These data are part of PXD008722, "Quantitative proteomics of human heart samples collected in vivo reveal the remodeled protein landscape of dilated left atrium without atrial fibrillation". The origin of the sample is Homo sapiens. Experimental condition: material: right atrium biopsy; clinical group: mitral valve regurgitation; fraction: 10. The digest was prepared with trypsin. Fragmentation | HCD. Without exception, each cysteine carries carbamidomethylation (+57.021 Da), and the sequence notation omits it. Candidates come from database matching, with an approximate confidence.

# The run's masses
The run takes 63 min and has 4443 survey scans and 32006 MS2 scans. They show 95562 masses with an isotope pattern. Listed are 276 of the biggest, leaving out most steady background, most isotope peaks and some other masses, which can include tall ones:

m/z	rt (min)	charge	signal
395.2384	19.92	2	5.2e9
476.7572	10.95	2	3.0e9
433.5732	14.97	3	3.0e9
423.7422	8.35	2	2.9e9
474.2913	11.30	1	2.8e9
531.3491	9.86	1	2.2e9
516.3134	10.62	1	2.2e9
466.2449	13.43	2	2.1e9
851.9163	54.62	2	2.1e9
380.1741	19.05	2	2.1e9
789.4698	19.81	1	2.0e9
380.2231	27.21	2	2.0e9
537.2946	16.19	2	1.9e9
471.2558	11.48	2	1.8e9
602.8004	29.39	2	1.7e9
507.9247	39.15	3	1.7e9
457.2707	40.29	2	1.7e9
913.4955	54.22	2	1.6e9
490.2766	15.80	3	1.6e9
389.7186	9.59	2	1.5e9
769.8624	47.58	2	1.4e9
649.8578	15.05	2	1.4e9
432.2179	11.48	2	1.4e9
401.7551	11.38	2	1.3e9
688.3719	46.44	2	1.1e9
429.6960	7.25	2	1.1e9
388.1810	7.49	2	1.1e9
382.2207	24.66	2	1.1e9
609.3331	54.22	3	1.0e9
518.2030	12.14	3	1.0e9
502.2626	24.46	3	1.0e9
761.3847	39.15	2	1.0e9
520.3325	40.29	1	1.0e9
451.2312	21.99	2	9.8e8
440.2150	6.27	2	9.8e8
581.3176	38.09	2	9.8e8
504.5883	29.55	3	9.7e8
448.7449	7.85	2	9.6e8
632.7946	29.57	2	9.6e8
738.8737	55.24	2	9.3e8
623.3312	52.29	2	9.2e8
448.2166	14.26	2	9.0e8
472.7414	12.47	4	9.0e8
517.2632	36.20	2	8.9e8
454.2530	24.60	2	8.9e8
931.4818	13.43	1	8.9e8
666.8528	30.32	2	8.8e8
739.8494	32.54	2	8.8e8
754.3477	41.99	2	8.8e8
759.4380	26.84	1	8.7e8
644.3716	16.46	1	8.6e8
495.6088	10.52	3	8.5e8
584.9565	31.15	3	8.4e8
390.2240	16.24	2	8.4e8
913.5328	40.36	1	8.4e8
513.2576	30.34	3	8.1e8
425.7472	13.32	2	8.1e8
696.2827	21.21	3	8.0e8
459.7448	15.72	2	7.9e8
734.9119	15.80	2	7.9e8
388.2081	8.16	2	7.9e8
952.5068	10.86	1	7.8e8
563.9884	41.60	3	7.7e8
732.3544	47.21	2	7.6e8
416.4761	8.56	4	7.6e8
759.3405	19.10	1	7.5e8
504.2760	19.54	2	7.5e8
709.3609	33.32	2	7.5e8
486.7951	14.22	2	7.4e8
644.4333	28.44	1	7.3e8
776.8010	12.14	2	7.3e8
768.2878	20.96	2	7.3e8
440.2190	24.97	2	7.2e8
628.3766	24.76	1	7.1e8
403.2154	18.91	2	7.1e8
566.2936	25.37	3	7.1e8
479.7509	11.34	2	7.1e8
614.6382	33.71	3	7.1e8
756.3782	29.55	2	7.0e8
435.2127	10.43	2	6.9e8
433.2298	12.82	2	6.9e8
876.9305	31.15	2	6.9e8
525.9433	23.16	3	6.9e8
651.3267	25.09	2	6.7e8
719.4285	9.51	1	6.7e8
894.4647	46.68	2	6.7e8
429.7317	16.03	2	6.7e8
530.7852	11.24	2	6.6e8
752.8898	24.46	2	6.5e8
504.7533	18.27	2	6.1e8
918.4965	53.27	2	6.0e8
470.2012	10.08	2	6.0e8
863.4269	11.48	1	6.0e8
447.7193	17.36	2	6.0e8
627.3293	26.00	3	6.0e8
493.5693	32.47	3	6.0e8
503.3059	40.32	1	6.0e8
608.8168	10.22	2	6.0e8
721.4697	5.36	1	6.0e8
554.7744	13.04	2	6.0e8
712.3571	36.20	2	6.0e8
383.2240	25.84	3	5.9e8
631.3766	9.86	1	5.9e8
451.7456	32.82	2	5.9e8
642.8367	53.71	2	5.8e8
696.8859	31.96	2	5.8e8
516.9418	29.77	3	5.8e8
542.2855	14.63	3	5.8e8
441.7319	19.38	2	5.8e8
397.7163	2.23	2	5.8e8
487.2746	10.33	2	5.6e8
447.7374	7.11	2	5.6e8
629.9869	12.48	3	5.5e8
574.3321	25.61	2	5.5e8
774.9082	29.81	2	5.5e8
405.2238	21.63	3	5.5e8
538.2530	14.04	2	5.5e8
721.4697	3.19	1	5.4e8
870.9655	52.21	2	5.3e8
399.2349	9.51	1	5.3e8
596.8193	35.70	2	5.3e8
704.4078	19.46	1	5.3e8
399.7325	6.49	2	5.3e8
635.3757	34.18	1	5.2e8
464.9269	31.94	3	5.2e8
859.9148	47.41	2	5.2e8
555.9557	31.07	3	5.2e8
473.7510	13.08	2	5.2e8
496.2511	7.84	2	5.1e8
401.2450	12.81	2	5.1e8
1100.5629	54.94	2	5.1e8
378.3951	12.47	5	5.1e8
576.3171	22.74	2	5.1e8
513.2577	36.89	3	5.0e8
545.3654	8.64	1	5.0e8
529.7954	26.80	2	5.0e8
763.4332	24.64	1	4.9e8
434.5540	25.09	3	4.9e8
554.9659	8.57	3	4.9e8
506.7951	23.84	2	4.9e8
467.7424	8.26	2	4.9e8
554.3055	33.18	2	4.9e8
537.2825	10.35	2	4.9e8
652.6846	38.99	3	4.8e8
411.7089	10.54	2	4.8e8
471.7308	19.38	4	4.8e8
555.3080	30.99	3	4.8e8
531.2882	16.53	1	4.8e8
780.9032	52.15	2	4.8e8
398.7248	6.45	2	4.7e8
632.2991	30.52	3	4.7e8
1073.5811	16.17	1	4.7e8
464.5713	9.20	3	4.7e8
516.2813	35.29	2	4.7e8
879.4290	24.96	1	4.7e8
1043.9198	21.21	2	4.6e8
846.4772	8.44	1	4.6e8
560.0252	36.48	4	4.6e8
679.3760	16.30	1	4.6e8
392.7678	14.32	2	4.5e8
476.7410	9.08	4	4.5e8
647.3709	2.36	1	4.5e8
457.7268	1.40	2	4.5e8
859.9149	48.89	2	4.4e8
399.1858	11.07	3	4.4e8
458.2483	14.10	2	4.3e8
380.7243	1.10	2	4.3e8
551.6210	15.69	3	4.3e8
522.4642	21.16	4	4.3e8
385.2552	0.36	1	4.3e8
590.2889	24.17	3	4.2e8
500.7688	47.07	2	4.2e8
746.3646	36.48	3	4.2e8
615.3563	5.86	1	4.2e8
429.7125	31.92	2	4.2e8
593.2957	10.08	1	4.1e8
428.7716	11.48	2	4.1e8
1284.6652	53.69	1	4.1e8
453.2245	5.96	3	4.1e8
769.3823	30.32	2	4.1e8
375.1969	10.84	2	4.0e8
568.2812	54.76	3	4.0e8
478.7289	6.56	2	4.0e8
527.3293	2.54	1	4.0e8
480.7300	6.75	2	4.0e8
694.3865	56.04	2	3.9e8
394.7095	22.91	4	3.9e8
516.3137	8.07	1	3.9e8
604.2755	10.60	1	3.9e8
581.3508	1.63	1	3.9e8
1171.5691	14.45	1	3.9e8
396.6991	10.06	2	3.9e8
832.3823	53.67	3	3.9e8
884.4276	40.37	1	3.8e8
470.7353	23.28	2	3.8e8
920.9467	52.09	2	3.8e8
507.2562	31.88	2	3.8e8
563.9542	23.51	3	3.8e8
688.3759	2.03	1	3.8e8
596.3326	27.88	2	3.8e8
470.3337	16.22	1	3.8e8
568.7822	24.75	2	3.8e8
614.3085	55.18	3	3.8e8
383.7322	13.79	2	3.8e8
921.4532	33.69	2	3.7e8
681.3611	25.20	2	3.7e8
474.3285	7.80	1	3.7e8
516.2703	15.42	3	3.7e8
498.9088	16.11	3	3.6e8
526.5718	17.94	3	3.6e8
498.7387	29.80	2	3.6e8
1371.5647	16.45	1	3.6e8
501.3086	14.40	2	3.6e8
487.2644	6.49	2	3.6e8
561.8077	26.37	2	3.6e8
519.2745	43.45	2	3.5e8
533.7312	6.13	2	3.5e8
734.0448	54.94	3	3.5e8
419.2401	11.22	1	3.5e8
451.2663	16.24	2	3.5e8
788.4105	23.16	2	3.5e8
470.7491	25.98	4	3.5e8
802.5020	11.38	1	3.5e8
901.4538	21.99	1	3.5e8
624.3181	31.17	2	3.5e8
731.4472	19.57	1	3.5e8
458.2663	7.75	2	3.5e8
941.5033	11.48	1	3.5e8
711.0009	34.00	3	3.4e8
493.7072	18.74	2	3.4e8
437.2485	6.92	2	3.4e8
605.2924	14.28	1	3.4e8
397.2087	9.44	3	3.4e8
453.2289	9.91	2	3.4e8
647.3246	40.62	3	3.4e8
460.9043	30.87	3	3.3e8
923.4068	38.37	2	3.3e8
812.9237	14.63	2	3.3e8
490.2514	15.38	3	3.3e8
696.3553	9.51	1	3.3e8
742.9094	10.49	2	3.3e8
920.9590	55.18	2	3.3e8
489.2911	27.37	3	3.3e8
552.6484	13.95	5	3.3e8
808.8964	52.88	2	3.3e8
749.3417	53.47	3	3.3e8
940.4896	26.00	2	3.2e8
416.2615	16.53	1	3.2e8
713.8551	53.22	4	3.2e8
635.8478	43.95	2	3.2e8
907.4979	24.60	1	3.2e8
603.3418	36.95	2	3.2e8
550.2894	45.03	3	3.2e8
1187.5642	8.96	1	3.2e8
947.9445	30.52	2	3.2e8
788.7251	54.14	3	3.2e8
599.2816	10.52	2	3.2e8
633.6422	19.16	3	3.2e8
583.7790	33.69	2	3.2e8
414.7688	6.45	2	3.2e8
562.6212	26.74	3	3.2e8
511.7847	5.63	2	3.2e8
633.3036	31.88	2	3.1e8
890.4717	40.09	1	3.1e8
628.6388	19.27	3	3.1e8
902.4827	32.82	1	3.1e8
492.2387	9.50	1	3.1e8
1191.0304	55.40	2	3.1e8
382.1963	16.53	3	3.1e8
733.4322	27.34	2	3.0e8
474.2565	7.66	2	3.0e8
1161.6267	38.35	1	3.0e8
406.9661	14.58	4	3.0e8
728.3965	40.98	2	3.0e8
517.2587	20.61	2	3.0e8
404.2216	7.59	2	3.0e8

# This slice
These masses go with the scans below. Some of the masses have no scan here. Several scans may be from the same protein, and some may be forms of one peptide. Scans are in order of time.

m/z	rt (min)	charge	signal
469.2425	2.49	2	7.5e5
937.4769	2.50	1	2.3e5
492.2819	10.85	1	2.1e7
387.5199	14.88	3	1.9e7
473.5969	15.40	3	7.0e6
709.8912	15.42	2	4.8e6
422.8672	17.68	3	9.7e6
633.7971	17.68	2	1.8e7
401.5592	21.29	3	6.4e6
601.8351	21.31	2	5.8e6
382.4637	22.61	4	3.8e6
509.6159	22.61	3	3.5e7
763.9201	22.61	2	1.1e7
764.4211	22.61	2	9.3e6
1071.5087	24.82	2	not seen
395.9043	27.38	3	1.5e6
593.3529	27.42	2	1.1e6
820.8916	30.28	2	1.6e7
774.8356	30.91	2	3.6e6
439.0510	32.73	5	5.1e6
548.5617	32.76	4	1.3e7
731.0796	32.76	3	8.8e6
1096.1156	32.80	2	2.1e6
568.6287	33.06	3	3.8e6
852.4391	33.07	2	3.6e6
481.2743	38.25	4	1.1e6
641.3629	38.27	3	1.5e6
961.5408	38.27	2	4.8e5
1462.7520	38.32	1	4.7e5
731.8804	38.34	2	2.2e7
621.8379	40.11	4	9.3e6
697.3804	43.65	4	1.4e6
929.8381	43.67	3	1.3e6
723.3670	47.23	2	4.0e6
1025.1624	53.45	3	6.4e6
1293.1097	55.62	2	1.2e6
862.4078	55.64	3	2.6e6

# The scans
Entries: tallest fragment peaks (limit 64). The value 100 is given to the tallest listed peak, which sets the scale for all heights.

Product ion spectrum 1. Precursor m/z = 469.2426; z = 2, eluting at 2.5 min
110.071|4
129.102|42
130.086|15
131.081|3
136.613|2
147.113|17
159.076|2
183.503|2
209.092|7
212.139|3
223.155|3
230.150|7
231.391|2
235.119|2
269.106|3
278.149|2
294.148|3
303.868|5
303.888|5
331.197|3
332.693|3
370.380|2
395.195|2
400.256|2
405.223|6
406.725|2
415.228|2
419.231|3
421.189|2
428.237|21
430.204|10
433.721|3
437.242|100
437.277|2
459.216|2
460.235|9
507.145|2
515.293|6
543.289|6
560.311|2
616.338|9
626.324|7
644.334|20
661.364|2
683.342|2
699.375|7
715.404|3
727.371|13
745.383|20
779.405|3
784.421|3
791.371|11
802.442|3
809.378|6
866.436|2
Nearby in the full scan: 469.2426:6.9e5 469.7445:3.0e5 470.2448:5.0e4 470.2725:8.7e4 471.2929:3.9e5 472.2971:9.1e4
Labelled peaks: 147.113 [y1], 294.148 [y2], 395.195 [y3], 332.693 [y5 2+], 779.405 [y6], 866.436 [y7], 433.721 [y7 2+], 159.076 [b2], 430.204 [b4], 543.289 [b5], 644.334 [b6], 791.371 [b7], 129.102 [y1-H2O], 130.086 [y1-NH3], 230.150 [y2-CH4SO], 331.197 [y3-CH4SO], 715.404 [y6-CH4SO], 802.442 [y7-CH4SO], 626.324 [b6-H2O], 727.371 [b7-CH4SO], 131.081 [a2], 515.293 [a5], 616.338 [a6], 437.242 [prec-CH4SO 2+], 460.235 [prec-H2O 2+]
ID: ASDRLTM[+15.9949]K
Reliability: almost certain
Source protein: Titin (TTN, Q8WZ42)

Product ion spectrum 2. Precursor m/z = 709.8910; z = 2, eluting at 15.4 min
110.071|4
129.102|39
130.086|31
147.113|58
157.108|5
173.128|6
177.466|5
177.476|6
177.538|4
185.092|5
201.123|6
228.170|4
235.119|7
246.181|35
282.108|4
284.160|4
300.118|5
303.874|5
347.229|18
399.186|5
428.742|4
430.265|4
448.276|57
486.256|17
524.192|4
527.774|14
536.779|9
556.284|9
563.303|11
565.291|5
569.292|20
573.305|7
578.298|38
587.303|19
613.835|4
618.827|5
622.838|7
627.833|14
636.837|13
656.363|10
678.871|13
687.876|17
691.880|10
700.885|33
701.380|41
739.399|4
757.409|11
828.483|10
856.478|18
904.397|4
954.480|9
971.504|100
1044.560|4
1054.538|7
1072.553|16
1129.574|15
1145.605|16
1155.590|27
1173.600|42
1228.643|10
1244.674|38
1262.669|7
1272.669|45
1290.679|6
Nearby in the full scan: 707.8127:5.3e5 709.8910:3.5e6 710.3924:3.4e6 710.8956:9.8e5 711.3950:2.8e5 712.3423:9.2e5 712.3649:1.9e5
Labelled peaks: 147.113 [y1], 246.181 [y2], 347.229 [y3], 448.276 [y4], 563.303 [y5], 1262.669 [y11], 656.363 [b5], 757.409 [b6], 856.478 [b7], 428.742 [b7 2+], 971.504 [b8], 486.256 [b8 2+], 1072.553 [b9], 536.779 [b9 2+], 1173.600 [b10], 587.303 [b10 2+], 1272.669 [b11], 636.837 [b11 2+], 129.102 [y1-H2O], 130.086 [y1-NH3], 228.170 [y2-H2O], 430.265 [y4-H2O], 622.838 [y11-H2O 2+], 739.399 [b6-H2O], 954.480 [b8-NH3], 1054.538 [b9-H2O], 527.774 [b9-H2O 2+], 1155.590 [b10-H2O], 578.298 [b10-H2O 2+], 627.833 [b11-H2O 2+], 828.483 [a7], 1044.560 [a9], 1145.605 [a10], 1244.674 [a11], 700.885 [prec-H2O 2+], 701.380 [prec-NH3 2+], 173.128 [internal-TV-CO], 201.123 [internal-TV]
ID: RKGWQTVDTTVK
Reliability: almost certain
Source protein: Titin (TTN, Q8WZ42)

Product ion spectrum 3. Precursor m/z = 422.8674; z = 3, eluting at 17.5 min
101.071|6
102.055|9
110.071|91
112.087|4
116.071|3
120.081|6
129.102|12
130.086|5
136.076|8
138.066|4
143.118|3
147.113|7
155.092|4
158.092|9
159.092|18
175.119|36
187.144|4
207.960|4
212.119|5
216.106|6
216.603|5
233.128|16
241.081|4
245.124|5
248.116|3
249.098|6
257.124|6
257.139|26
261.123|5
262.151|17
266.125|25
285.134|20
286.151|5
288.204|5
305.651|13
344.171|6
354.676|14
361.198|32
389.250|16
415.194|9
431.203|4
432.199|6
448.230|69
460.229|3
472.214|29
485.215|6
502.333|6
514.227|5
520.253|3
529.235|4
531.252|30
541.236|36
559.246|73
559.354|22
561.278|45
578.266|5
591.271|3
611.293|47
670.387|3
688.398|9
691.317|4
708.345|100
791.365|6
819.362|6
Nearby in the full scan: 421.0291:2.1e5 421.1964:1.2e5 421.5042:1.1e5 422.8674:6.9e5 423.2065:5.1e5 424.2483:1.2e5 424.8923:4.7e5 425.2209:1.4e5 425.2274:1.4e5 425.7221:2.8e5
Labelled peaks: 175.119 [y1], 262.151 [y2], 448.230 [y3], 611.293 [y4], 708.345 [y5], 354.676 [y5 2+], 286.151 [b2], 415.194 [b3], 472.214 [b4], 559.246 [b5], 819.362 [b7], 158.092 [y1-NH3], 245.124 [y2-NH3], 431.203 [y3-NH3], 216.106 [y3-NH3 2+], 691.317 [y5-NH3], 541.236 [b5-H2O], 531.252 [a5], 791.365 [a7], 233.128 [internal-PY-CO], 261.123 [internal-PY], 102.055 [Imm-E], 112.087 [Imm-R-NH3], 136.076 [Imm-Y], 159.092 [Imm-W]
ID: REEGSPYWSR
Reliability: almost certain
Source protein: Titin (TTN, Q8WZ42)
Another precursor seems to contribute: HQPSQEGLTLR/3 at m/z 422.56, with 266.125 [b2], 288.204 [y2], 389.250 [y3], 502.333 [y4], 559.354 [y5], 578.266 [b5], 688.398 [y6]

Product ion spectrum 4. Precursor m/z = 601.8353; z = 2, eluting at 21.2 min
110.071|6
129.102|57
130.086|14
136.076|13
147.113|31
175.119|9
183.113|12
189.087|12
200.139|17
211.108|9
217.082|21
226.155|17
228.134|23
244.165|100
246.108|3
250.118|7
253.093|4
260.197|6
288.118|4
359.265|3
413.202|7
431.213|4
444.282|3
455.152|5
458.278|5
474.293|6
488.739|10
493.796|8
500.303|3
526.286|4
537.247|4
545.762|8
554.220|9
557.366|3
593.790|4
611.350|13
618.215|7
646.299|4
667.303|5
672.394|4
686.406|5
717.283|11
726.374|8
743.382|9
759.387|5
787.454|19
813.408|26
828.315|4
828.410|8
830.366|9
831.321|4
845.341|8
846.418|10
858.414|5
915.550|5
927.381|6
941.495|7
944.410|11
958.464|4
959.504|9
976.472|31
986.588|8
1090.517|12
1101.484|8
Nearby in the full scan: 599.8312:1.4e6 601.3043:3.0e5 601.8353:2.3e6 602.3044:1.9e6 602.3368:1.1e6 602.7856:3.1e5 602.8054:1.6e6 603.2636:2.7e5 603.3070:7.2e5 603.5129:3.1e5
Labelled peaks: 147.113 [y1], 244.165 [y2], 444.282 [y4], 557.366 [y5], 686.406 [y6], 787.454 [y7], 915.550 [y8], 458.278 [y8 2+], 986.588 [y9], 493.796 [y9 2+], 217.082 [b2], 288.118 [b3], 646.299 [b6], 759.387 [b7], 846.418 [b8], 959.504 [b9], 129.102 [y1-H2O], 130.086 [y1-NH3], 226.155 [y2-H2O], 828.410 [b8-H2O], 941.495 [b9-H2O], 189.087 [a2], 431.213 [internal-TELS]
ID: SEAKTELSIPK
Reliability: almost certain
Source protein: Titin (TTN, Q8WZ42)
Another precursor seems to contribute: LNYSDHDVIK/2 at m/z 602.30, with 228.134 [b2], 260.197 [y2], 359.265 [y3], 474.293 [y4], 611.350 [y5], 726.374 [y6], 813.408 [y7], 845.341 [b7], 944.410 [b8], 976.472 [y8], 1090.517 [y9]

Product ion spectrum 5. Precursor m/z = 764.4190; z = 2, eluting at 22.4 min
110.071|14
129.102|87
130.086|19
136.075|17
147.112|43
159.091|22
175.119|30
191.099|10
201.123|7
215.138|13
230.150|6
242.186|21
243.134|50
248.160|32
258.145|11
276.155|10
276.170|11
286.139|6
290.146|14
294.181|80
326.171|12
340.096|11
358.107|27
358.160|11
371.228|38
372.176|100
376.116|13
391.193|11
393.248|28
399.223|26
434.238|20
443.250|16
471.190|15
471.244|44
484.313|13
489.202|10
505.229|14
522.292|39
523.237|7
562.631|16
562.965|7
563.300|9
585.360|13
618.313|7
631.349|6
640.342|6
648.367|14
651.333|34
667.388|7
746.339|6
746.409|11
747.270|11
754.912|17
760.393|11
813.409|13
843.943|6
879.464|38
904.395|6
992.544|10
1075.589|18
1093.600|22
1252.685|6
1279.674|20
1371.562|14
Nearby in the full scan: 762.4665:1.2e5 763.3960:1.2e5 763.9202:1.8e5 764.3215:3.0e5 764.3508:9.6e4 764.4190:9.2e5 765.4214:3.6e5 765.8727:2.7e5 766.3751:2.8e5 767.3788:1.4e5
Labelled peaks: 147.112 [y1], 248.160 [y2], 434.238 [y3], 648.367 [y5], 667.388 [b6], 879.464 [b8], 992.544 [b9], 1093.600 [b10], 1279.674 [b11], 640.342 [b11 2+], 129.102 [y1-H2O], 130.086 [y1-NH3], 230.150 [y2-H2O], 631.349 [y5-NH3], 1075.589 [b10-H2O], 754.912 [prec-H2O 2+], 326.171 [internal-PDI], 159.091 [Imm-W]
ID: VKGRPEPDITWTK with an M+1 precursor
Reliability: almost certain
Source protein: Titin (TTN, Q8WZ42)

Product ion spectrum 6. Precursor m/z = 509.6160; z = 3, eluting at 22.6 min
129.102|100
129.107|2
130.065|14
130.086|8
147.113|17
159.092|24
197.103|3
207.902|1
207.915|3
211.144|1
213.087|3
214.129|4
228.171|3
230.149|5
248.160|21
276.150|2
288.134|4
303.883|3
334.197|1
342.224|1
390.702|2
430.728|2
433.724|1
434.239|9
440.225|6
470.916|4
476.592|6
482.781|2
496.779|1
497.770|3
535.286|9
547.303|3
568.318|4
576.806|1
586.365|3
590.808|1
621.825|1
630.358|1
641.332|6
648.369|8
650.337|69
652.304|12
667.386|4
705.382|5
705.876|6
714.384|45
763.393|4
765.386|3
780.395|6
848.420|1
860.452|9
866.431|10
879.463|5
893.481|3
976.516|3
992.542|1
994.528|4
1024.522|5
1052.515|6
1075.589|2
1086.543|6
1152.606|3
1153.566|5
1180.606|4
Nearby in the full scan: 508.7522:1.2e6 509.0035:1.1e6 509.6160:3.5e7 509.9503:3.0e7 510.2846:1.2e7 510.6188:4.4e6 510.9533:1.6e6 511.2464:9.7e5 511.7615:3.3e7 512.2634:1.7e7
Labelled peaks: 147.113 [y1], 248.160 [y2], 434.239 [y3], 535.286 [y4], 648.369 [y5], 763.393 [y6], 860.452 [y7], 430.728 [y7 2+], 1086.543 [y9], 621.825 [y10 2+], 650.337 [y11 2+], 714.384 [y12 2+], 476.592 [y12 3+], 228.171 [b2], 667.386 [b6], 334.197 [b6 2+], 879.463 [b8], 992.542 [b9], 496.779 [b9 2+], 547.303 [b10 2+], 129.102 [y1-H2O], 130.086 [y1-NH3], 230.149 [y2-H2O], 630.358 [y5-H2O], 641.332 [y11-H2O 2+], 705.382 [y12-H2O 2+], 705.876 [y12-NH3 2+], 211.144 [b2-NH3], 1075.589 [b10-H2O], 213.087 [internal-PD], 214.129 [internal-GR], 288.134 [internal-TW], 342.224 [internal-KGR], 440.225 [internal-GRPE], 159.092 [Imm-W]
ID: VKGRPEPDITWTK
Reliability: almost certain
Source protein: Titin (TTN, Q8WZ42)

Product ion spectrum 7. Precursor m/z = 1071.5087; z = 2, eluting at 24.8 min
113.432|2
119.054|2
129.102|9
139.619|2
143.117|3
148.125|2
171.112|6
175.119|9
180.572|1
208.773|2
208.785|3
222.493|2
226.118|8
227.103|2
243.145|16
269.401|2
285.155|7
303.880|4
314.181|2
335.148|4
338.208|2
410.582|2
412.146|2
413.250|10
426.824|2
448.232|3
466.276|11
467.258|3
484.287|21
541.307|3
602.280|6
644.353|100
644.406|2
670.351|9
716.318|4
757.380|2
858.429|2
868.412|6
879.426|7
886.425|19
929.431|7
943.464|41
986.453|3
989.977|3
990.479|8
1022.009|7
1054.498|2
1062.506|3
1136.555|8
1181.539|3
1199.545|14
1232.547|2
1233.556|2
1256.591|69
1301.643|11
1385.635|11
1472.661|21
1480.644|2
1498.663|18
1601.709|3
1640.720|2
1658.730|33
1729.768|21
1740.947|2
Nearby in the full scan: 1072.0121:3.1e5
Labelled peaks: 175.119 [y1], 335.148 [y2], 448.232 [y3], 644.353 [y5], 943.464 [y8], 1256.591 [y11], 1385.635 [y12], 1472.661 [y13], 1601.709 [y14], 1658.730 [y15], 1729.768 [y16], 929.431 [y17 2+], 986.453 [y18 2+], 171.112 [b2], 285.155 [b3], 413.250 [b4], 484.287 [b5], 541.307 [b6], 670.351 [b7], 757.380 [b8], 886.425 [b9], 1199.545 [b12], 1498.663 [b15], 1054.498 [y9-H2O], 1640.720 [y15-H2O], 466.276 [b5-H2O], 467.258 [b5-NH3], 868.412 [b9-H2O], 1181.539 [b12-H2O], 1480.644 [b15-H2O], 143.117 [a2], 858.429 [a9], 1062.506 [prec-H2O 2+], 227.103 [internal-EP], 243.145 [internal-NK], 314.181 [internal-NKA]
ID: AVNKAGESEPSEPSDPVLCR
Reliability: almost certain
Source protein: Titin (TTN, Q8WZ42)

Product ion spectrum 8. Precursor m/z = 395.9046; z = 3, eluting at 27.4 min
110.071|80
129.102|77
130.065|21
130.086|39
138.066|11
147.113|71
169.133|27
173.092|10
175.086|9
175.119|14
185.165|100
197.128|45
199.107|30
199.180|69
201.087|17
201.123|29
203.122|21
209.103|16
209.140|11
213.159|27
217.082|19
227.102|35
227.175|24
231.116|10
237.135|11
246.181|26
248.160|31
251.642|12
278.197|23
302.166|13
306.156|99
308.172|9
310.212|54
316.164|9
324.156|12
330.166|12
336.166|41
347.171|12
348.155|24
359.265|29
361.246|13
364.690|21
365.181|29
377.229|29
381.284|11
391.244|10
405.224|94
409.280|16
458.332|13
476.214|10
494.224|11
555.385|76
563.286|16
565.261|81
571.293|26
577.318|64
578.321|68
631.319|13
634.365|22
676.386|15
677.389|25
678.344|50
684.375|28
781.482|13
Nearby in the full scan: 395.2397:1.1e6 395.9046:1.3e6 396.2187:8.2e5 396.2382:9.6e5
Labelled peaks: 147.113 [y1], 246.181 [y2], 359.265 [y3], 458.332 [y4], 555.385 [y5], 278.197 [y5 2+], 781.482 [y7], 391.244 [y7 2+], 306.156 [b3], 405.224 [b4], 251.642 [b5 2+], 631.319 [b6], 316.164 [b6 2+], 364.690 [b7 2+], 129.102 [y1-H2O], 130.086 [y1-NH3], 377.229 [a4], 308.172 [internal-AHV], 310.212 [internal-PVL], 324.156 [internal-PEP], 409.280 [internal-PVLV], 110.071 [Imm-H]
ID: PAHVPEPVLVK
Reliability: almost certain
Source protein: Titin (TTN, Q8WZ42)

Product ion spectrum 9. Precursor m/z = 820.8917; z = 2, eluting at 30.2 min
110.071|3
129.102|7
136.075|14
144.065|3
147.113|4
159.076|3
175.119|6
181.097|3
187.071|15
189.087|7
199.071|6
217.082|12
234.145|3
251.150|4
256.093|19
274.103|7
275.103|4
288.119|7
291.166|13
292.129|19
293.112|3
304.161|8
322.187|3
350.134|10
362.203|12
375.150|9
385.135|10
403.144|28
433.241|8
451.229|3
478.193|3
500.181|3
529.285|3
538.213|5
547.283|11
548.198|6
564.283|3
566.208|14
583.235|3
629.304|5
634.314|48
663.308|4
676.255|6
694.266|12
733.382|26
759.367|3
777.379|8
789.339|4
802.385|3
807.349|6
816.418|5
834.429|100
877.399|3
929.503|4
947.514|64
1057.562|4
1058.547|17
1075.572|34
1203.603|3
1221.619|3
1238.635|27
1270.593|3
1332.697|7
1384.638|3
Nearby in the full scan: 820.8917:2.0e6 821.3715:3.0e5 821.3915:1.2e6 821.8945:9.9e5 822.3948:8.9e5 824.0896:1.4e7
Labelled peaks: 147.113 [y1], 234.145 [y2], 291.166 [y3], 362.203 [y4], 433.241 [y5], 547.283 [y6], 634.314 [y7], 733.382 [y8], 834.429 [y9], 947.514 [y10], 1075.572 [y11], 1238.635 [y12], 217.082 [b2], 274.103 [b3], 403.144 [b4], 566.208 [b5], 694.266 [b6], 807.349 [b7], 129.102 [y1-H2O], 816.418 [y9-H2O], 929.503 [y10-H2O], 1057.562 [y11-H2O], 1058.547 [y11-NH3], 529.285 [y11-H2O 2+], 1221.619 [y12-NH3], 199.071 [b2-H2O], 256.093 [b3-H2O], 385.135 [b4-H2O], 548.198 [b5-H2O], 676.255 [b6-H2O], 789.339 [b7-H2O], 189.087 [a2], 375.150 [a4], 538.213 [a5], 159.076 [internal-TG], 187.071 [internal-GE], 275.103 [internal-EY-H2O], 288.119 [internal-TGE], 292.129 [internal-YQ], 293.112 [internal-EY], 350.134 [internal-GEY], 478.193 [internal-GEYQ], 136.075 [Imm-Y]
ID: DTGEYQITVSNAAGSK
Reliability: almost certain
Source protein: Titin (TTN, Q8WZ42)

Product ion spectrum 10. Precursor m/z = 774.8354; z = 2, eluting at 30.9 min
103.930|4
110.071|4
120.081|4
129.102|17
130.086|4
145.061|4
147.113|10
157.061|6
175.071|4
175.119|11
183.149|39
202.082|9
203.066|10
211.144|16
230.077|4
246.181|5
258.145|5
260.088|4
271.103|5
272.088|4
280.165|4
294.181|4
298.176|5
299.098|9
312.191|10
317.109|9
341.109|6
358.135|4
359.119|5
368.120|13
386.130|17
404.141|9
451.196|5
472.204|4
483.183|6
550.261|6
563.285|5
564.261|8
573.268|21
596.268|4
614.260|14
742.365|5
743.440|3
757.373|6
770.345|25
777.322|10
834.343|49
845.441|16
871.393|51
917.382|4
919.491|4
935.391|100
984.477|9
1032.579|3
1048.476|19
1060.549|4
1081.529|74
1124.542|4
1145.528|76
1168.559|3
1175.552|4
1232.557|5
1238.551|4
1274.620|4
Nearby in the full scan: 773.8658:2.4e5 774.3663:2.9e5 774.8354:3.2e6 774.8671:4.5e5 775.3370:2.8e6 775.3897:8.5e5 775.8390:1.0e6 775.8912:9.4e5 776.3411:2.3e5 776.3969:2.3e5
Labelled peaks: 175.119 [y1], 451.196 [y3], 614.260 [y4], 777.322 [y5], 834.343 [y6], 935.391 [y7], 1048.476 [y8], 1145.528 [y9], 573.268 [y9 2+], 1232.557 [y10], 203.066 [b2], 260.088 [b3], 317.109 [b4], 404.141 [b5], 550.261 [y4-CH4SO], 770.345 [y6-CH4SO], 871.393 [y7-CH4SO], 984.477 [y8-CH4SO], 1081.529 [y9-CH4SO], 564.261 [y9-H2O 2+], 1168.559 [y10-CH4SO], 299.098 [b4-H2O], 386.130 [b5-H2O], 483.183 [b6-H2O], 596.268 [b7-H2O], 175.071 [a2], 145.061 [internal-GS], 183.149 [internal-PI-CO], 202.082 [internal-GGS], 211.144 [internal-PI], 230.077 [internal-DGG], 280.165 [internal-SPI-H2O], 294.181 [internal-PIT-H2O], 298.176 [internal-SPI], 312.191 [internal-PIT]
ID: SDGGSPITGYYM[+15.9949]ER
Reliability: almost certain
Source protein: Titin (TTN, Q8WZ42)

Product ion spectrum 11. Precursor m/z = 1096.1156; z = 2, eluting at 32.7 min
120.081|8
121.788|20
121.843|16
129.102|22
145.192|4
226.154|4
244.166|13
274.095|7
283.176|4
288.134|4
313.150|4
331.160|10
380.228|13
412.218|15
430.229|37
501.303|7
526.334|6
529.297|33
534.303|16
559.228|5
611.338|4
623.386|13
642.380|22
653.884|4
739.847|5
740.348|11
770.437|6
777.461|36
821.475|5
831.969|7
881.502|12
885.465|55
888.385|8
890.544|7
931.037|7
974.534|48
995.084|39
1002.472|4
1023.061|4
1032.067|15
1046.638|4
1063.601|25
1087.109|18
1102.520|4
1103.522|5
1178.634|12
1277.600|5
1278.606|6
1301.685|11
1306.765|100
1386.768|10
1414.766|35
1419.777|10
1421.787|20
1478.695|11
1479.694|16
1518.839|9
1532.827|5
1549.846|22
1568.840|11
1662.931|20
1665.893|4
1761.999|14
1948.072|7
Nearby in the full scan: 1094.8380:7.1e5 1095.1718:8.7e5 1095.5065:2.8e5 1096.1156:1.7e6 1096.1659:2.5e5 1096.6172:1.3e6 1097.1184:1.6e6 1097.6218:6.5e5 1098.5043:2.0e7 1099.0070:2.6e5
Labelled peaks: 244.166 [y2], 526.334 [y5], 623.386 [y6], 777.461 [y8], 890.544 [y9], 1046.638 [y10], 1306.765 [y12], 653.884 [y12 2+], 1421.787 [y13], 1549.846 [y14], 1662.931 [y15], 831.969 [y15 2+], 1761.999 [y16], 881.502 [y16 2+], 931.037 [y17 2+], 995.084 [y18 2+], 331.160 [b3], 430.229 [b4], 529.297 [b5], 642.380 [b6], 770.437 [b7], 885.465 [b8], 1301.685 [b11], 1414.766 [b12], 1568.840 [b14], 1665.893 [b15], 1948.072 [b18], 974.534 [b18 2+], 1023.061 [b19 2+], 129.102 [y1-H2O], 226.154 [y2-H2O], 1532.827 [y14-NH3], 313.150 [b3-H2O], 412.218 [b4-H2O], 501.303 [a5], 1386.768 [a12], 1087.109 [prec-H2O 2+], 283.176 [internal-PGK], 380.228 [internal-PPGK], 534.303 [internal-PGPPGK]
ID: SDKVVIQDPYRLPGPPGKPK
Reliability: almost certain
Source protein: Titin (TTN, Q8WZ42)

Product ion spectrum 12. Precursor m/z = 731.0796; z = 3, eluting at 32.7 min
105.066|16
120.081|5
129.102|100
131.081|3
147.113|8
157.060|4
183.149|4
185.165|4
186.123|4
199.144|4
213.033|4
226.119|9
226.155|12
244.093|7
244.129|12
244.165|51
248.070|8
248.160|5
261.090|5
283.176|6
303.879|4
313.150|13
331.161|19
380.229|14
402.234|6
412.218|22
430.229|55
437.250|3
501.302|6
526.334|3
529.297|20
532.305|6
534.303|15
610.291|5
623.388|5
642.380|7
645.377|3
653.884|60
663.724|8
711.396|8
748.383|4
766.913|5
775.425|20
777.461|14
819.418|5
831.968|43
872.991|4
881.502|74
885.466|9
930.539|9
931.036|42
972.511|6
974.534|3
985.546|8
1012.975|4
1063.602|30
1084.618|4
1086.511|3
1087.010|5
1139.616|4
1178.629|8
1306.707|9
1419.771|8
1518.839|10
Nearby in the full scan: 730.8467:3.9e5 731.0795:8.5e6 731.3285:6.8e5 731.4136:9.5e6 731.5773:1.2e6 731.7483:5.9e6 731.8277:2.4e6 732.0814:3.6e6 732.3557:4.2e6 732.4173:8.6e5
The same neutral mass as scan 11, in a different charge state and at about the same time. Recurring here: that scan's y2, y5, y6, y8, y12 2+, y15 2+, y16 2+ and y17 2+.
Labelled peaks: 147.113 [y1], 244.165 [y2], 526.334 [y5], 623.388 [y6], 777.461 [y8], 653.884 [y12 2+], 711.396 [y13 2+], 775.425 [y14 2+], 831.968 [y15 2+], 881.502 [y16 2+], 931.036 [y17 2+], 663.724 [y18 3+], 331.161 [b3], 430.229 [b4], 529.297 [b5], 642.380 [b6], 885.466 [b8], 974.534 [b18 2+], 129.102 [y1-H2O], 226.155 [y2-H2O], 645.377 [y12-NH3 2+], 766.913 [y14-NH3 2+], 872.991 [y16-NH3 2+], 313.150 [b3-H2O], 412.218 [b4-H2O], 402.234 [a4], 501.302 [a5], 186.123 [internal-GK], 199.144 [internal-VV], 244.093 [internal-QD], 244.129 [internal-DK], 283.176 [internal-PGK], 380.229 [internal-PPGK], 534.303 [internal-PGPPGK]
ID: SDKVVIQDPYRLPGPPGKPK
Reliability: almost certain
Source protein: Titin (TTN, Q8WZ42)

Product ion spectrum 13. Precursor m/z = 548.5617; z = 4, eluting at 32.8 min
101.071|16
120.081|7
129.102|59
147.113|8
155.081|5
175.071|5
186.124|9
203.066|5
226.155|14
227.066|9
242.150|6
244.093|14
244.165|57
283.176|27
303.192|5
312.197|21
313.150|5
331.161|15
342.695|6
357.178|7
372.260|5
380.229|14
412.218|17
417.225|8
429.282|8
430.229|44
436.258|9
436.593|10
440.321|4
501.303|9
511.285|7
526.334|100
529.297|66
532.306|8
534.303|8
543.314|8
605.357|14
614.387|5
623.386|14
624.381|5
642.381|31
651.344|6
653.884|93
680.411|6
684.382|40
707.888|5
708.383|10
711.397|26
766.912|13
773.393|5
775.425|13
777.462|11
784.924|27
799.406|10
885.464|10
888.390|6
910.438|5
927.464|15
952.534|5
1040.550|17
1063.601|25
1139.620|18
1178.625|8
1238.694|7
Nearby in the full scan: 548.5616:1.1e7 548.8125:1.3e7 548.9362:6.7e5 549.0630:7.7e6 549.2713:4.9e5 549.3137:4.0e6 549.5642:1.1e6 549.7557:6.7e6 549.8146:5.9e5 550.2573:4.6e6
Same neutral mass as scan 12, at another charge and at about the same time. The peaks in common include that scan's y1, y2, y5, y6, y8, y12 2+, y13 2+ and y14 2+.
Labelled peaks: 147.113 [y1], 244.165 [y2], 372.260 [y3], 429.282 [y4], 526.334 [y5], 623.386 [y6], 312.197 [y6 2+], 680.411 [y7], 777.462 [y8], 605.357 [y11 2+], 653.884 [y12 2+], 436.258 [y12 3+], 711.397 [y13 2+], 775.425 [y14 2+], 203.066 [b2], 331.161 [b3], 430.229 [b4], 529.297 [b5], 642.381 [b6], 885.464 [b8], 651.344 [b11 2+], 707.888 [b12 2+], 784.924 [b14 2+], 129.102 [y1-H2O], 226.155 [y2-H2O], 766.912 [y14-NH3 2+], 313.150 [b3-H2O], 412.218 [b4-H2O], 511.285 [b5-H2O], 175.071 [a2], 501.303 [a5], 614.387 [a6], 155.081 [internal-PG], 186.124 [internal-GK], 242.150 [internal-IQ], 244.093 [internal-QD], 283.176 [internal-PGK], 357.178 [internal-IQD], 380.229 [internal-PPGK], 417.225 [internal-PYR], 440.321 [internal-KVVI], 534.303 [internal-PGPPGK], 684.382 [internal-PYRLPG], 101.071 [Imm-Q], 436.593 [y12 3+ isotope]
ID: SDKVVIQDPYRLPGPPGKPK
Reliability: almost certain
Source protein: Titin (TTN, Q8WZ42)

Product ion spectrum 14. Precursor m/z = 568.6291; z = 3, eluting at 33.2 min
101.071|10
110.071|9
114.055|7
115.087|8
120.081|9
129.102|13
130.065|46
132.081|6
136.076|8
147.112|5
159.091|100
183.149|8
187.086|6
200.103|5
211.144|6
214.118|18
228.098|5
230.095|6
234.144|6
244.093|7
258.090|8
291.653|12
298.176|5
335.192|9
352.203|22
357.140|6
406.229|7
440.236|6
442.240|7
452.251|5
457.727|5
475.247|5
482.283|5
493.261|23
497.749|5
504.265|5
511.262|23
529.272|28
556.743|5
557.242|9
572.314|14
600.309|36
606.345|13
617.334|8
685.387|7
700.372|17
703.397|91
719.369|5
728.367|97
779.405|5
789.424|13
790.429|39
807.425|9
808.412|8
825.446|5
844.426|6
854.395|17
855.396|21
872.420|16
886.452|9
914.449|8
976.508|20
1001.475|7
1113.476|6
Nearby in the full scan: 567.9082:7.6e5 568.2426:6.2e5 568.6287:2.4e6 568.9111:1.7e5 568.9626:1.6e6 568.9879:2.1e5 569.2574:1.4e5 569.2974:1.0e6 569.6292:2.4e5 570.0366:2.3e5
Labelled peaks: 147.112 [y1], 234.144 [y2], 335.192 [y3], 406.229 [y4], 493.261 [y5], 606.345 [y6], 703.397 [y7], 352.203 [y7 2+], 790.429 [y8], 976.508 [y9], 442.240 [b4], 529.272 [b5], 600.309 [b6], 728.367 [b7], 914.449 [b8], 457.727 [b8 2+], 1001.475 [b9], 129.102 [y1-H2O], 475.247 [y5-H2O], 685.387 [y7-H2O], 511.262 [b5-H2O], 291.653 [b6-H2O 2+], 572.314 [a6], 700.372 [a7], 886.452 [a8], 183.149 [internal-PL-CO], 200.103 [internal-AQ], 211.144 [internal-PL], 298.176 [internal-SPL], 101.071 [Imm-Q]
ID: RDVASAQWSPLSATSK
Reliability: almost certain
Source protein: Titin (TTN, Q8WZ42)

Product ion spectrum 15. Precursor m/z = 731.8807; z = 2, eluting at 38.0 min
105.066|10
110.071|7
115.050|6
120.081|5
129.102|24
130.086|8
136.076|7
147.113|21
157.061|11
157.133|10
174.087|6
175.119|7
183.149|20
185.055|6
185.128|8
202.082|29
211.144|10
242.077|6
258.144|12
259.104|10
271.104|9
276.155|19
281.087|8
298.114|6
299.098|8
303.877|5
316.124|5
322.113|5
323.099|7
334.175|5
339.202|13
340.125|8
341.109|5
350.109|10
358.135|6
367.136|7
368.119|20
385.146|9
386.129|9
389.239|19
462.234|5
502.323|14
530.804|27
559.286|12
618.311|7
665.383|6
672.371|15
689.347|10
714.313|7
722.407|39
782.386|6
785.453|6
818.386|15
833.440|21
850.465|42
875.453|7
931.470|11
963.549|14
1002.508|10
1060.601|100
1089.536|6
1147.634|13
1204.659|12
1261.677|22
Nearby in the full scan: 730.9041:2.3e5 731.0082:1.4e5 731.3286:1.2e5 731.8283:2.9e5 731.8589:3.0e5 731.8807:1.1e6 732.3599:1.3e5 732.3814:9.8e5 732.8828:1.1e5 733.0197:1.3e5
Labelled peaks: 147.113 [y1], 276.155 [y2], 389.239 [y3], 502.323 [y4], 665.383 [y5], 722.407 [y6], 850.465 [y7], 963.549 [y8], 1060.601 [y9], 530.804 [y9 2+], 1147.634 [y10], 1204.659 [y11], 1261.677 [y12], 202.082 [b2], 259.104 [b3], 316.124 [b4], 129.102 [y1-H2O], 130.086 [y1-NH3], 258.144 [y2-H2O], 833.440 [y7-NH3], 185.055 [b2-NH3], 242.077 [b3-NH3], 298.114 [b4-H2O], 299.098 [b4-NH3], 385.146 [b5-H2O], 386.129 [b5-NH3], 174.087 [a2], 115.050 [internal-GG], 183.149 [internal-PI-CO], 211.144 [internal-PI], 334.175 [internal-GYI], 339.202 [internal-PIQ], 462.234 [internal-IQGY], 559.286 [internal-PIQGY], 672.371 [internal-PIQGYI], 136.076 [Imm-Y]
ID: SNGGSPIQGYIIEK
Reliability: almost certain
Source protein: Titin (TTN, Q8WZ42)

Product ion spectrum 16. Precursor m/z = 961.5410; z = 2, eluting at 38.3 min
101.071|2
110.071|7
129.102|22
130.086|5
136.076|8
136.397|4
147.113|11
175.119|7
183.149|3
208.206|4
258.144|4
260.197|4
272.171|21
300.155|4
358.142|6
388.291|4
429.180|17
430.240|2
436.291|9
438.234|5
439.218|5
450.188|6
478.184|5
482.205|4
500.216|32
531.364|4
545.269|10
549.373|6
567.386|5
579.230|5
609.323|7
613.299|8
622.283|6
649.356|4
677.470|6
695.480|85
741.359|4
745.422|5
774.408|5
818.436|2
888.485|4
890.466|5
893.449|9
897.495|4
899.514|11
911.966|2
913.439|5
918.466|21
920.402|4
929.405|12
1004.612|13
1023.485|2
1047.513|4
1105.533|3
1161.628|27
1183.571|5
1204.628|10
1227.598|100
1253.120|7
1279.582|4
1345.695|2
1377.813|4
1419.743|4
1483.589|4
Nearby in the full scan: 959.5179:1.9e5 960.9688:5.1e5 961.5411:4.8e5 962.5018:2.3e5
Labelled peaks: 147.113 [y1], 260.197 [y2], 388.291 [y3], 695.480 [y6], 1004.612 [y9], 1377.813 [y12], 430.240 [b4], 545.269 [b5], 918.466 [b8], 1227.598 [b11], 888.485 [b16 2+], 129.102 [y1-H2O], 130.086 [y1-NH3], 890.466 [a8], 436.291 [internal-PPIK], 549.373 [internal-PPIKL], 136.076 [Imm-Y]
ID: TTARDPIYPPDPPIKLK
Reliability: highly likely
Source protein: Titin (TTN, Q8WZ42)

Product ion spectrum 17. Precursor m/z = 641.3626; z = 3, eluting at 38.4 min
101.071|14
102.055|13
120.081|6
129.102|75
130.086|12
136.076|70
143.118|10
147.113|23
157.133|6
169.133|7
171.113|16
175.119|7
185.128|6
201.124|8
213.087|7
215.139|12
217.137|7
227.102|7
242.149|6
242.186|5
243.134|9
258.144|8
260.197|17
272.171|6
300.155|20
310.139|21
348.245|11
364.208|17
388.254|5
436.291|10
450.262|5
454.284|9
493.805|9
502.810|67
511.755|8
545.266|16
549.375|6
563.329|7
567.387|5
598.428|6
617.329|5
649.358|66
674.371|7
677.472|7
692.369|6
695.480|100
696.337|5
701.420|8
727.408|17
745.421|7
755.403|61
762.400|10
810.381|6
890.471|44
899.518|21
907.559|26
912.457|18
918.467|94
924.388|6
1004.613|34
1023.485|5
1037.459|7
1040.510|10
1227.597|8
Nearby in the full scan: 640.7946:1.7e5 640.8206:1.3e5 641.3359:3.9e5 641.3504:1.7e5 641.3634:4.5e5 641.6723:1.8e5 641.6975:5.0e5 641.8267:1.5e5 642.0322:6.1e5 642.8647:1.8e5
Same neutral mass as scan 16, at another charge and at about the same time. Shared peaks include that scan's b5, b8, b11, y1, y2, y6 and y9.
Labelled peaks: 147.113 [y1], 260.197 [y2], 598.428 [y5], 695.480 [y6], 348.245 [y6 2+], 907.559 [y8], 454.284 [y8 2+], 1004.613 [y9], 502.810 [y9 2+], 545.266 [b5], 755.403 [b7], 918.467 [b8], 1227.597 [b11], 129.102 [y1-H2O], 130.086 [y1-NH3], 242.186 [y2-H2O], 493.805 [y9-H2O 2+], 727.408 [a7], 890.471 [a8], 213.087 [internal-DP], 310.139 [internal-PPD], 436.291 [internal-PPIK], 549.375 [internal-PPIKL], 617.329 [internal-PPDPPI], 136.076 [Imm-Y]
ID: TTARDPIYPPDPPIKLK
Reliability: almost certain
Source protein: Titin (TTN, Q8WZ42)

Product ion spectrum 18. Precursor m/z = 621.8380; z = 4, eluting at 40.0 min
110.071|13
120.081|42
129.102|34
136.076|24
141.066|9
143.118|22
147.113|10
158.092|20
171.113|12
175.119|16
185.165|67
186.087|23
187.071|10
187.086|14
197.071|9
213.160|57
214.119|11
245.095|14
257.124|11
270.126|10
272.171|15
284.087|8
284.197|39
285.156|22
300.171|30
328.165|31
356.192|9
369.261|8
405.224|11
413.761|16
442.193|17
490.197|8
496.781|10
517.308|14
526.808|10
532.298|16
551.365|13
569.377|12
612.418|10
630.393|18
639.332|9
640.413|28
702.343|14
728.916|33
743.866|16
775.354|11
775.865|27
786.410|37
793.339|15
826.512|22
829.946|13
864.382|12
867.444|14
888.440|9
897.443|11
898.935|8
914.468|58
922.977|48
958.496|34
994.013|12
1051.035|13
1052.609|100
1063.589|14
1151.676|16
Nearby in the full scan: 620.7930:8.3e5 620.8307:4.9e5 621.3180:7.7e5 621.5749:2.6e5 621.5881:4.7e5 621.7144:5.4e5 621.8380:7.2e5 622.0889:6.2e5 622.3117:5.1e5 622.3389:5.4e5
Labelled peaks: 175.119 [y1], 517.308 [y4], 630.393 [y5], 826.512 [y7], 413.761 [y7 2+], 1052.609 [y9], 526.808 [y9 2+], 1151.676 [y10], 728.916 [y13 2+], 829.946 [y15 2+], 922.977 [y17 2+], 958.496 [y18 2+], 639.332 [y18 3+], 994.013 [y19 2+], 1051.035 [y20 2+], 213.160 [b2], 284.197 [b3], 158.092 [y1-NH3], 914.468 [y17-NH3 2+], 185.165 [a2], 143.118 [internal-AV-CO], 171.113 [internal-AV], 186.087 [internal-NA], 187.071 [internal-GE], 214.119 [internal-VN], 257.124 [internal-NAA], 285.156 [internal-AVN], 356.192 [internal-AVNA], 405.224 [internal-PAHV], 110.071 [Imm-H]
ID: VLAVNAAGESDPAHVPEPVLVKDR with an M+1 precursor
Reliability: almost certain
Source protein: Titin (TTN, Q8WZ42)

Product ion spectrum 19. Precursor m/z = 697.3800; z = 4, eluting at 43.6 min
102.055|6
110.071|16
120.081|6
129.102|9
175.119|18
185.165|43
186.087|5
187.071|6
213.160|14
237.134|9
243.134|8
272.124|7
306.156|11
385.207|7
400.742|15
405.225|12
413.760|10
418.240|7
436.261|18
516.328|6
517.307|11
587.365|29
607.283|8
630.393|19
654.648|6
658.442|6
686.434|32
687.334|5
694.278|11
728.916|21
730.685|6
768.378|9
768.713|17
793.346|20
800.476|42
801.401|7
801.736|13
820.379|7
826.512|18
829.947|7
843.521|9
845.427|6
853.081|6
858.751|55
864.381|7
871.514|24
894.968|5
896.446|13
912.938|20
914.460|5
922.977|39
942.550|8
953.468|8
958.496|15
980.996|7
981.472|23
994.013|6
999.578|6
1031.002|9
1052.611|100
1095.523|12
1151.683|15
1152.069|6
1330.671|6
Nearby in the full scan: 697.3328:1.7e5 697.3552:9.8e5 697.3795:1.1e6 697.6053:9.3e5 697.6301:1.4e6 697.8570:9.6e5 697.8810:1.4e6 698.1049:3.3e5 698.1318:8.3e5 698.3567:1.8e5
Labelled peaks: 175.119 [y1], 418.240 [y3], 517.307 [y4], 630.393 [y5], 826.512 [y7], 413.760 [y7 2+], 1052.611 [y9], 1151.683 [y10], 728.916 [y13 2+], 829.947 [y15 2+], 922.977 [y17 2+], 958.496 [y18 2+], 994.013 [y19 2+], 516.328 [b4], 587.365 [b5], 686.434 [b6], 800.476 [b7], 400.742 [b7 2+], 871.514 [b8], 436.261 [b8 2+], 942.550 [b9], 999.578 [b10], 1330.671 [b13], 980.996 [b19 2+], 914.460 [y17-NH3 2+], 658.442 [a6], 843.521 [a8], 185.165 [internal-VL-CO], 186.087 [internal-NA], 187.071 [internal-GE], 213.160 [internal-VL], 237.134 [internal-HV], 306.156 [internal-PAH], 405.225 [internal-PAHV], 102.055 [Imm-E], 110.071 [Imm-H], 120.081 [Imm-F]
ID: FRVLAVNAAGESDPAHVPEPVLVKDR
Reliability: almost certain
Source protein: Titin (TTN, Q8WZ42)

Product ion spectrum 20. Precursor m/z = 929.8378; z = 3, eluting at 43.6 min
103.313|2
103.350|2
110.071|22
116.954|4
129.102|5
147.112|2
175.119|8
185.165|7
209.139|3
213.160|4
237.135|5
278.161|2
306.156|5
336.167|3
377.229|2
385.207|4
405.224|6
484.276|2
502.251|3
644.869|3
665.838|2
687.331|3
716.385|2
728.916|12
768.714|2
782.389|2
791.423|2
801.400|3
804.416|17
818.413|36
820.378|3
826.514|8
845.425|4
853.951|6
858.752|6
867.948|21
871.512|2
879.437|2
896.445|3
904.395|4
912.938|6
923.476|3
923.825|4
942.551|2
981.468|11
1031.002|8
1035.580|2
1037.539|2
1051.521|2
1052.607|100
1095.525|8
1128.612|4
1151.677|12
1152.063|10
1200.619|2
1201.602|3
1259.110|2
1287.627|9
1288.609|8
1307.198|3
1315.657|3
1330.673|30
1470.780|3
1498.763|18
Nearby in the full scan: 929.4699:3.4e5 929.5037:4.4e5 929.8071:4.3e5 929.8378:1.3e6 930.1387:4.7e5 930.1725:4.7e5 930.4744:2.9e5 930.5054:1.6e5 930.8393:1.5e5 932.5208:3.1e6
Labelled peaks: 175.119 [y1], 826.514 [y7], 1052.607 [y9], 1151.677 [y10], 644.869 [y11 2+], 728.916 [y13 2+], 871.512 [b8], 942.551 [b9], 1128.612 [b11], 1330.673 [b13], 665.838 [b13 2+], 1498.763 [b15], 818.413 [b16 2+], 867.948 [b17 2+], 1035.580 [y9-NH3], 923.825 [prec-NH3 3+], 185.165 [internal-VL-CO], 209.139 [internal-HV-CO], 213.160 [internal-VL], 237.135 [internal-HV], 306.156 [internal-PAH], 405.224 [internal-PAHV], 110.071 [Imm-H]
ID: FRVLAVNAAGESDPAHVPEPVLVKDR with an M+1 precursor
Reliability: highly likely
Source protein: Titin (TTN, Q8WZ42)

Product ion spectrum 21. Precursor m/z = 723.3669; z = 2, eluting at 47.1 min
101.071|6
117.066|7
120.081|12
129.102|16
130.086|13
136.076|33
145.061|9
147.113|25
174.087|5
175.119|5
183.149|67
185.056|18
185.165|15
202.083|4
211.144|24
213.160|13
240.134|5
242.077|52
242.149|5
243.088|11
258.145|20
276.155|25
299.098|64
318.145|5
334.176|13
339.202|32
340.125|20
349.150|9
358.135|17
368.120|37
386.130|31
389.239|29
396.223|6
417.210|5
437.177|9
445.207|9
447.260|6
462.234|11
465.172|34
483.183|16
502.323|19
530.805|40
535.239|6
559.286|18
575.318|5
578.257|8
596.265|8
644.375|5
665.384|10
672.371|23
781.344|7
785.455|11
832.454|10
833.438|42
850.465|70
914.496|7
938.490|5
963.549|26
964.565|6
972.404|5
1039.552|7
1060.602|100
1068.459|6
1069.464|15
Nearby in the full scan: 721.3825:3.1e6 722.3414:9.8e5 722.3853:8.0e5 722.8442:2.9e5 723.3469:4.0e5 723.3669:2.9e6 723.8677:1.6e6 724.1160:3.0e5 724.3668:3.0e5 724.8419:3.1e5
Compared with scan 15, this peptide measures about 17.03 Da lighter. The peaks in common include scan 15's y2, y3, y4, y5, y7, y8, y9 and y9 2+. Moved by the same mass: that scan's b2 to 185.056, b3 to 242.077, b4 to 299.098.
Labelled peaks: 147.113 [y1], 276.155 [y2], 389.239 [y3], 502.323 [y4], 665.384 [y5], 850.465 [y7], 963.549 [y8], 1060.602 [y9], 530.805 [y9 2+], 185.056 [b2], 242.077 [b3], 299.098 [b4], 386.130 [b5], 483.183 [b6], 596.265 [b7], 781.344 [b9], 129.102 [y1-H2O], 130.086 [y1-NH3], 258.145 [y2-H2O], 832.454 [y7-H2O], 833.438 [y7-NH3], 368.120 [b5-H2O], 465.172 [b6-H2O], 578.257 [b7-H2O], 358.135 [a5], 117.066 [internal-GS-CO], 145.061 [internal-GS], 183.149 [internal-PI-CO], 202.083 [internal-GGS], 211.144 [internal-PI], 242.149 [internal-IQ], 334.176 [internal-GYI], 339.202 [internal-PIQ], 349.150 [internal-QGY], 396.223 [internal-PIQG], 447.260 [internal-GYII], 462.234 [internal-IQGY], 559.286 [internal-PIQGY], 672.371 [internal-PIQGYI], 101.071 [Imm-Q], 136.076 [Imm-Y]
ID: SN[-17.0265]GGSPIQGYIIEK
Reliability: more likely than not
Source protein: Titin (TTN, Q8WZ42), if the peptide is right

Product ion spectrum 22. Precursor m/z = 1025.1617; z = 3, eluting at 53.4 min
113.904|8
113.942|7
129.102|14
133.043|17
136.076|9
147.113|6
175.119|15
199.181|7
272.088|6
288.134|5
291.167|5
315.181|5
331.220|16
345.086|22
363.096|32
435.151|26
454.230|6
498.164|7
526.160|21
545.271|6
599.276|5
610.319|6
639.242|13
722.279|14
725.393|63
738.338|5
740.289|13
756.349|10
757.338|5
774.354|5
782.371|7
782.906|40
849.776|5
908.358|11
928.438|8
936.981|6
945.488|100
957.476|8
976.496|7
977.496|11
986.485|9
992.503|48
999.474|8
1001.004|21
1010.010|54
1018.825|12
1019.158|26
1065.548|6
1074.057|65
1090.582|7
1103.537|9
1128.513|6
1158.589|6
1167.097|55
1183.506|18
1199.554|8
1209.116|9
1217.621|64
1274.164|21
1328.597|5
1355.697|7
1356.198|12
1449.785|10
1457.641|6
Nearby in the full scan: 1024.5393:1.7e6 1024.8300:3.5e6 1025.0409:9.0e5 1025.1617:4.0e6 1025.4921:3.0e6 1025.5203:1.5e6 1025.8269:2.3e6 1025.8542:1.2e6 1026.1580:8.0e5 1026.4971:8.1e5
Labelled peaks: 175.119 [y1], 331.220 [y2], 1449.785 [y13], 725.393 [y13 2+], 782.906 [y14 2+], 945.488 [y17 2+], 1010.010 [y18 2+], 1074.057 [y19 2+], 1167.097 [y20 2+], 1217.621 [y21 2+], 1274.164 [y22 2+], 1355.697 [y23 2+], 957.476 [y24 3+], 986.485 [y25 3+], 363.096 [b3], 526.160 [b4], 639.242 [b5], 740.289 [b6], 1183.506 [b9], 936.981 [y17-NH3 2+], 1001.004 [y18-H2O 2+], 1065.548 [y19-NH3 2+], 1158.589 [y20-NH3 2+], 1209.116 [y21-NH3 2+], 345.086 [b3-H2O], 722.279 [b6-H2O], 908.358 [b7-H2O], 498.164 [a4], 1018.825 [prec-H2O 3+], 1019.158 [prec-NH3 3+], 288.134 [internal-TW], 315.181 [internal-WK], 545.271 [internal-TWKE], 133.043 [Imm-C(cam)], 136.076 [Imm-Y], 1356.198 [y23 2+ isotope]
ID: DSCYLTWKEPLDDGGSVITNYVVERR with an M+1 precursor
Reliability: highly likely
Source protein: Titin (TTN, Q8WZ42)

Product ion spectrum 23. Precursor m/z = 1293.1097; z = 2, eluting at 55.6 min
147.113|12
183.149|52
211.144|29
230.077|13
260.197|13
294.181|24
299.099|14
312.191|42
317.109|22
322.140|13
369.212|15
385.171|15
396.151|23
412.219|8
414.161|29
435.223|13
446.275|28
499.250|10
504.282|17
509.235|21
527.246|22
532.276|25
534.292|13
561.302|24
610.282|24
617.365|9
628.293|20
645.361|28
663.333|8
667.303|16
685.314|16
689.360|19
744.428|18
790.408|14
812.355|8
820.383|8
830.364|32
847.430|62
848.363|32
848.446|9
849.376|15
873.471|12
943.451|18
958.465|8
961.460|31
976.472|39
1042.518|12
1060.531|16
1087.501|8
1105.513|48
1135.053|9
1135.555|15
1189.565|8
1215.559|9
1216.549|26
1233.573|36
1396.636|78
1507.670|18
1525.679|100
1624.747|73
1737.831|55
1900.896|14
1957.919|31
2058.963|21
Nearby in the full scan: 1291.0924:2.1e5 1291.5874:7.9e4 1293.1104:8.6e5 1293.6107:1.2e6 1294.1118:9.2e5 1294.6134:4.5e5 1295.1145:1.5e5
Labelled peaks: 147.113 [y1], 260.197 [y2], 446.275 [y3], 561.302 [y4], 689.360 [y5], 790.408 [y6], 847.430 [y7], 976.472 [y8], 1105.513 [y9], 1233.573 [y10], 1396.636 [y11], 1525.679 [y12], 1624.747 [y13], 1737.831 [y14], 1900.896 [y15], 1957.919 [y16], 2058.963 [y17], 1135.053 [y19 2+], 230.077 [b3], 317.109 [b4], 414.161 [b5], 527.246 [b6], 628.293 [b7], 685.314 [b8], 961.460 [b10], 1060.531 [b11], 1189.565 [b12], 958.465 [y8-H2O], 1087.501 [y9-H2O], 1215.559 [y10-H2O], 1216.549 [y10-NH3], 1507.670 [y12-H2O], 299.099 [b4-H2O], 396.151 [b5-H2O], 509.235 [b6-H2O], 610.282 [b7-H2O], 667.303 [b8-H2O], 830.364 [b9-H2O], 943.451 [b10-H2O], 1042.518 [b11-H2O], 499.250 [a6], 183.149 [internal-PI-CO], 211.144 [internal-PI], 294.181 [internal-PIT-H2O], 312.191 [internal-PIT], 322.140 [internal-TGY], 369.212 [internal-PITG], 435.223 [internal-ITGY], 532.276 [internal-PITGY], 645.361 [internal-PITGYL], 1135.555 [y19 2+ isotope]
ID: DGGSPITGYLVEYQEEGTQDWIK
Reliability: almost certain
Source protein: Titin (TTN, Q8WZ42)

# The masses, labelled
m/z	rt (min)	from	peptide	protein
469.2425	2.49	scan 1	ASDRLTM[+15.9949]K	TTN
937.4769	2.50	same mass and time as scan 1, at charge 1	ASDRLTM[+15.9949]K	TTN
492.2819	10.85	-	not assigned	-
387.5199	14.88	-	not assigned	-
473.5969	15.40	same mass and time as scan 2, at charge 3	RKGWQTVDTTVK	TTN
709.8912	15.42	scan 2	RKGWQTVDTTVK	TTN
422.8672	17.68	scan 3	REEGSPYWSR	TTN
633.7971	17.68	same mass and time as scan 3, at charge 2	REEGSPYWSR	TTN
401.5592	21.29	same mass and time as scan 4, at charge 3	SEAKTELSIPK	TTN
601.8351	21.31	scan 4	SEAKTELSIPK	TTN
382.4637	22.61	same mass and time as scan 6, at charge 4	VKGRPEPDITWTK	TTN
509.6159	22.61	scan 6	VKGRPEPDITWTK	TTN
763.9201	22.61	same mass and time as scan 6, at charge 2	VKGRPEPDITWTK	TTN
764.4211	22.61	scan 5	VKGRPEPDITWTK with an M+1 precursor	TTN
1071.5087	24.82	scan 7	AVNKAGESEPSEPSDPVLCR	TTN
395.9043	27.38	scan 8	PAHVPEPVLVK	TTN
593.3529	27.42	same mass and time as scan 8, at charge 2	PAHVPEPVLVK	TTN
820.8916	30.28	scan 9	DTGEYQITVSNAAGSK	TTN
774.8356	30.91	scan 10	SDGGSPITGYYM[+15.9949]ER	TTN
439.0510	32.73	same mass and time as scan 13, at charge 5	SDKVVIQDPYRLPGPPGKPK	TTN
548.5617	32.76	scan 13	SDKVVIQDPYRLPGPPGKPK	TTN
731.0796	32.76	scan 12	SDKVVIQDPYRLPGPPGKPK	TTN
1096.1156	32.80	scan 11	SDKVVIQDPYRLPGPPGKPK	TTN
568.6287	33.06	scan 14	RDVASAQWSPLSATSK	TTN
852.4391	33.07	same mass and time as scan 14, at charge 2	RDVASAQWSPLSATSK	TTN
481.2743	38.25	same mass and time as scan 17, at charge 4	TTARDPIYPPDPPIKLK	TTN
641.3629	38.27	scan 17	TTARDPIYPPDPPIKLK	TTN
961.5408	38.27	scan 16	TTARDPIYPPDPPIKLK	TTN
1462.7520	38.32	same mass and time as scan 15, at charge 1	SNGGSPIQGYIIEK	TTN
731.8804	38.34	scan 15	SNGGSPIQGYIIEK	TTN
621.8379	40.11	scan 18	VLAVNAAGESDPAHVPEPVLVKDR with an M+1 precursor	TTN
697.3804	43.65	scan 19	FRVLAVNAAGESDPAHVPEPVLVKDR	TTN
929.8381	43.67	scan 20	FRVLAVNAAGESDPAHVPEPVLVKDR with an M+1 precursor	TTN
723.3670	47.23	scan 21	SN[-17.0265]GGSPIQGYIIEK (uncertain)	TTN, if the peptide is right
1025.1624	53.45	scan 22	DSCYLTWKEPLDDGGSVITNYVVERR with an M+1 precursor	TTN
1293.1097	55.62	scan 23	DGGSPITGYLVEYQEEGTQDWIK	TTN
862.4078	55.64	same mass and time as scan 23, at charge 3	DGGSPITGYLVEYQEEGTQDWIK	TTN

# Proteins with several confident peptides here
- Scans 1, 2, 3, 4, 5, 6, 7, 8, 9, 10, 11, 12, 13, 14, 15, 16, 17, 18, 19, 20, 22 and 23: 17 peptides of Titin (TTN, Q8WZ42). These scans cover residues 14986-15005, 15054-15065, 15356-15363, 16247-16260, 16383-16393, 16514-16533, 16565-16574, 16930-16946, 18114-18139, 18251-18291, 18363-18385, 18504-18519, 18656-18669 and 18859-18871 of its 34350 residues. Scan 21 may belong here too.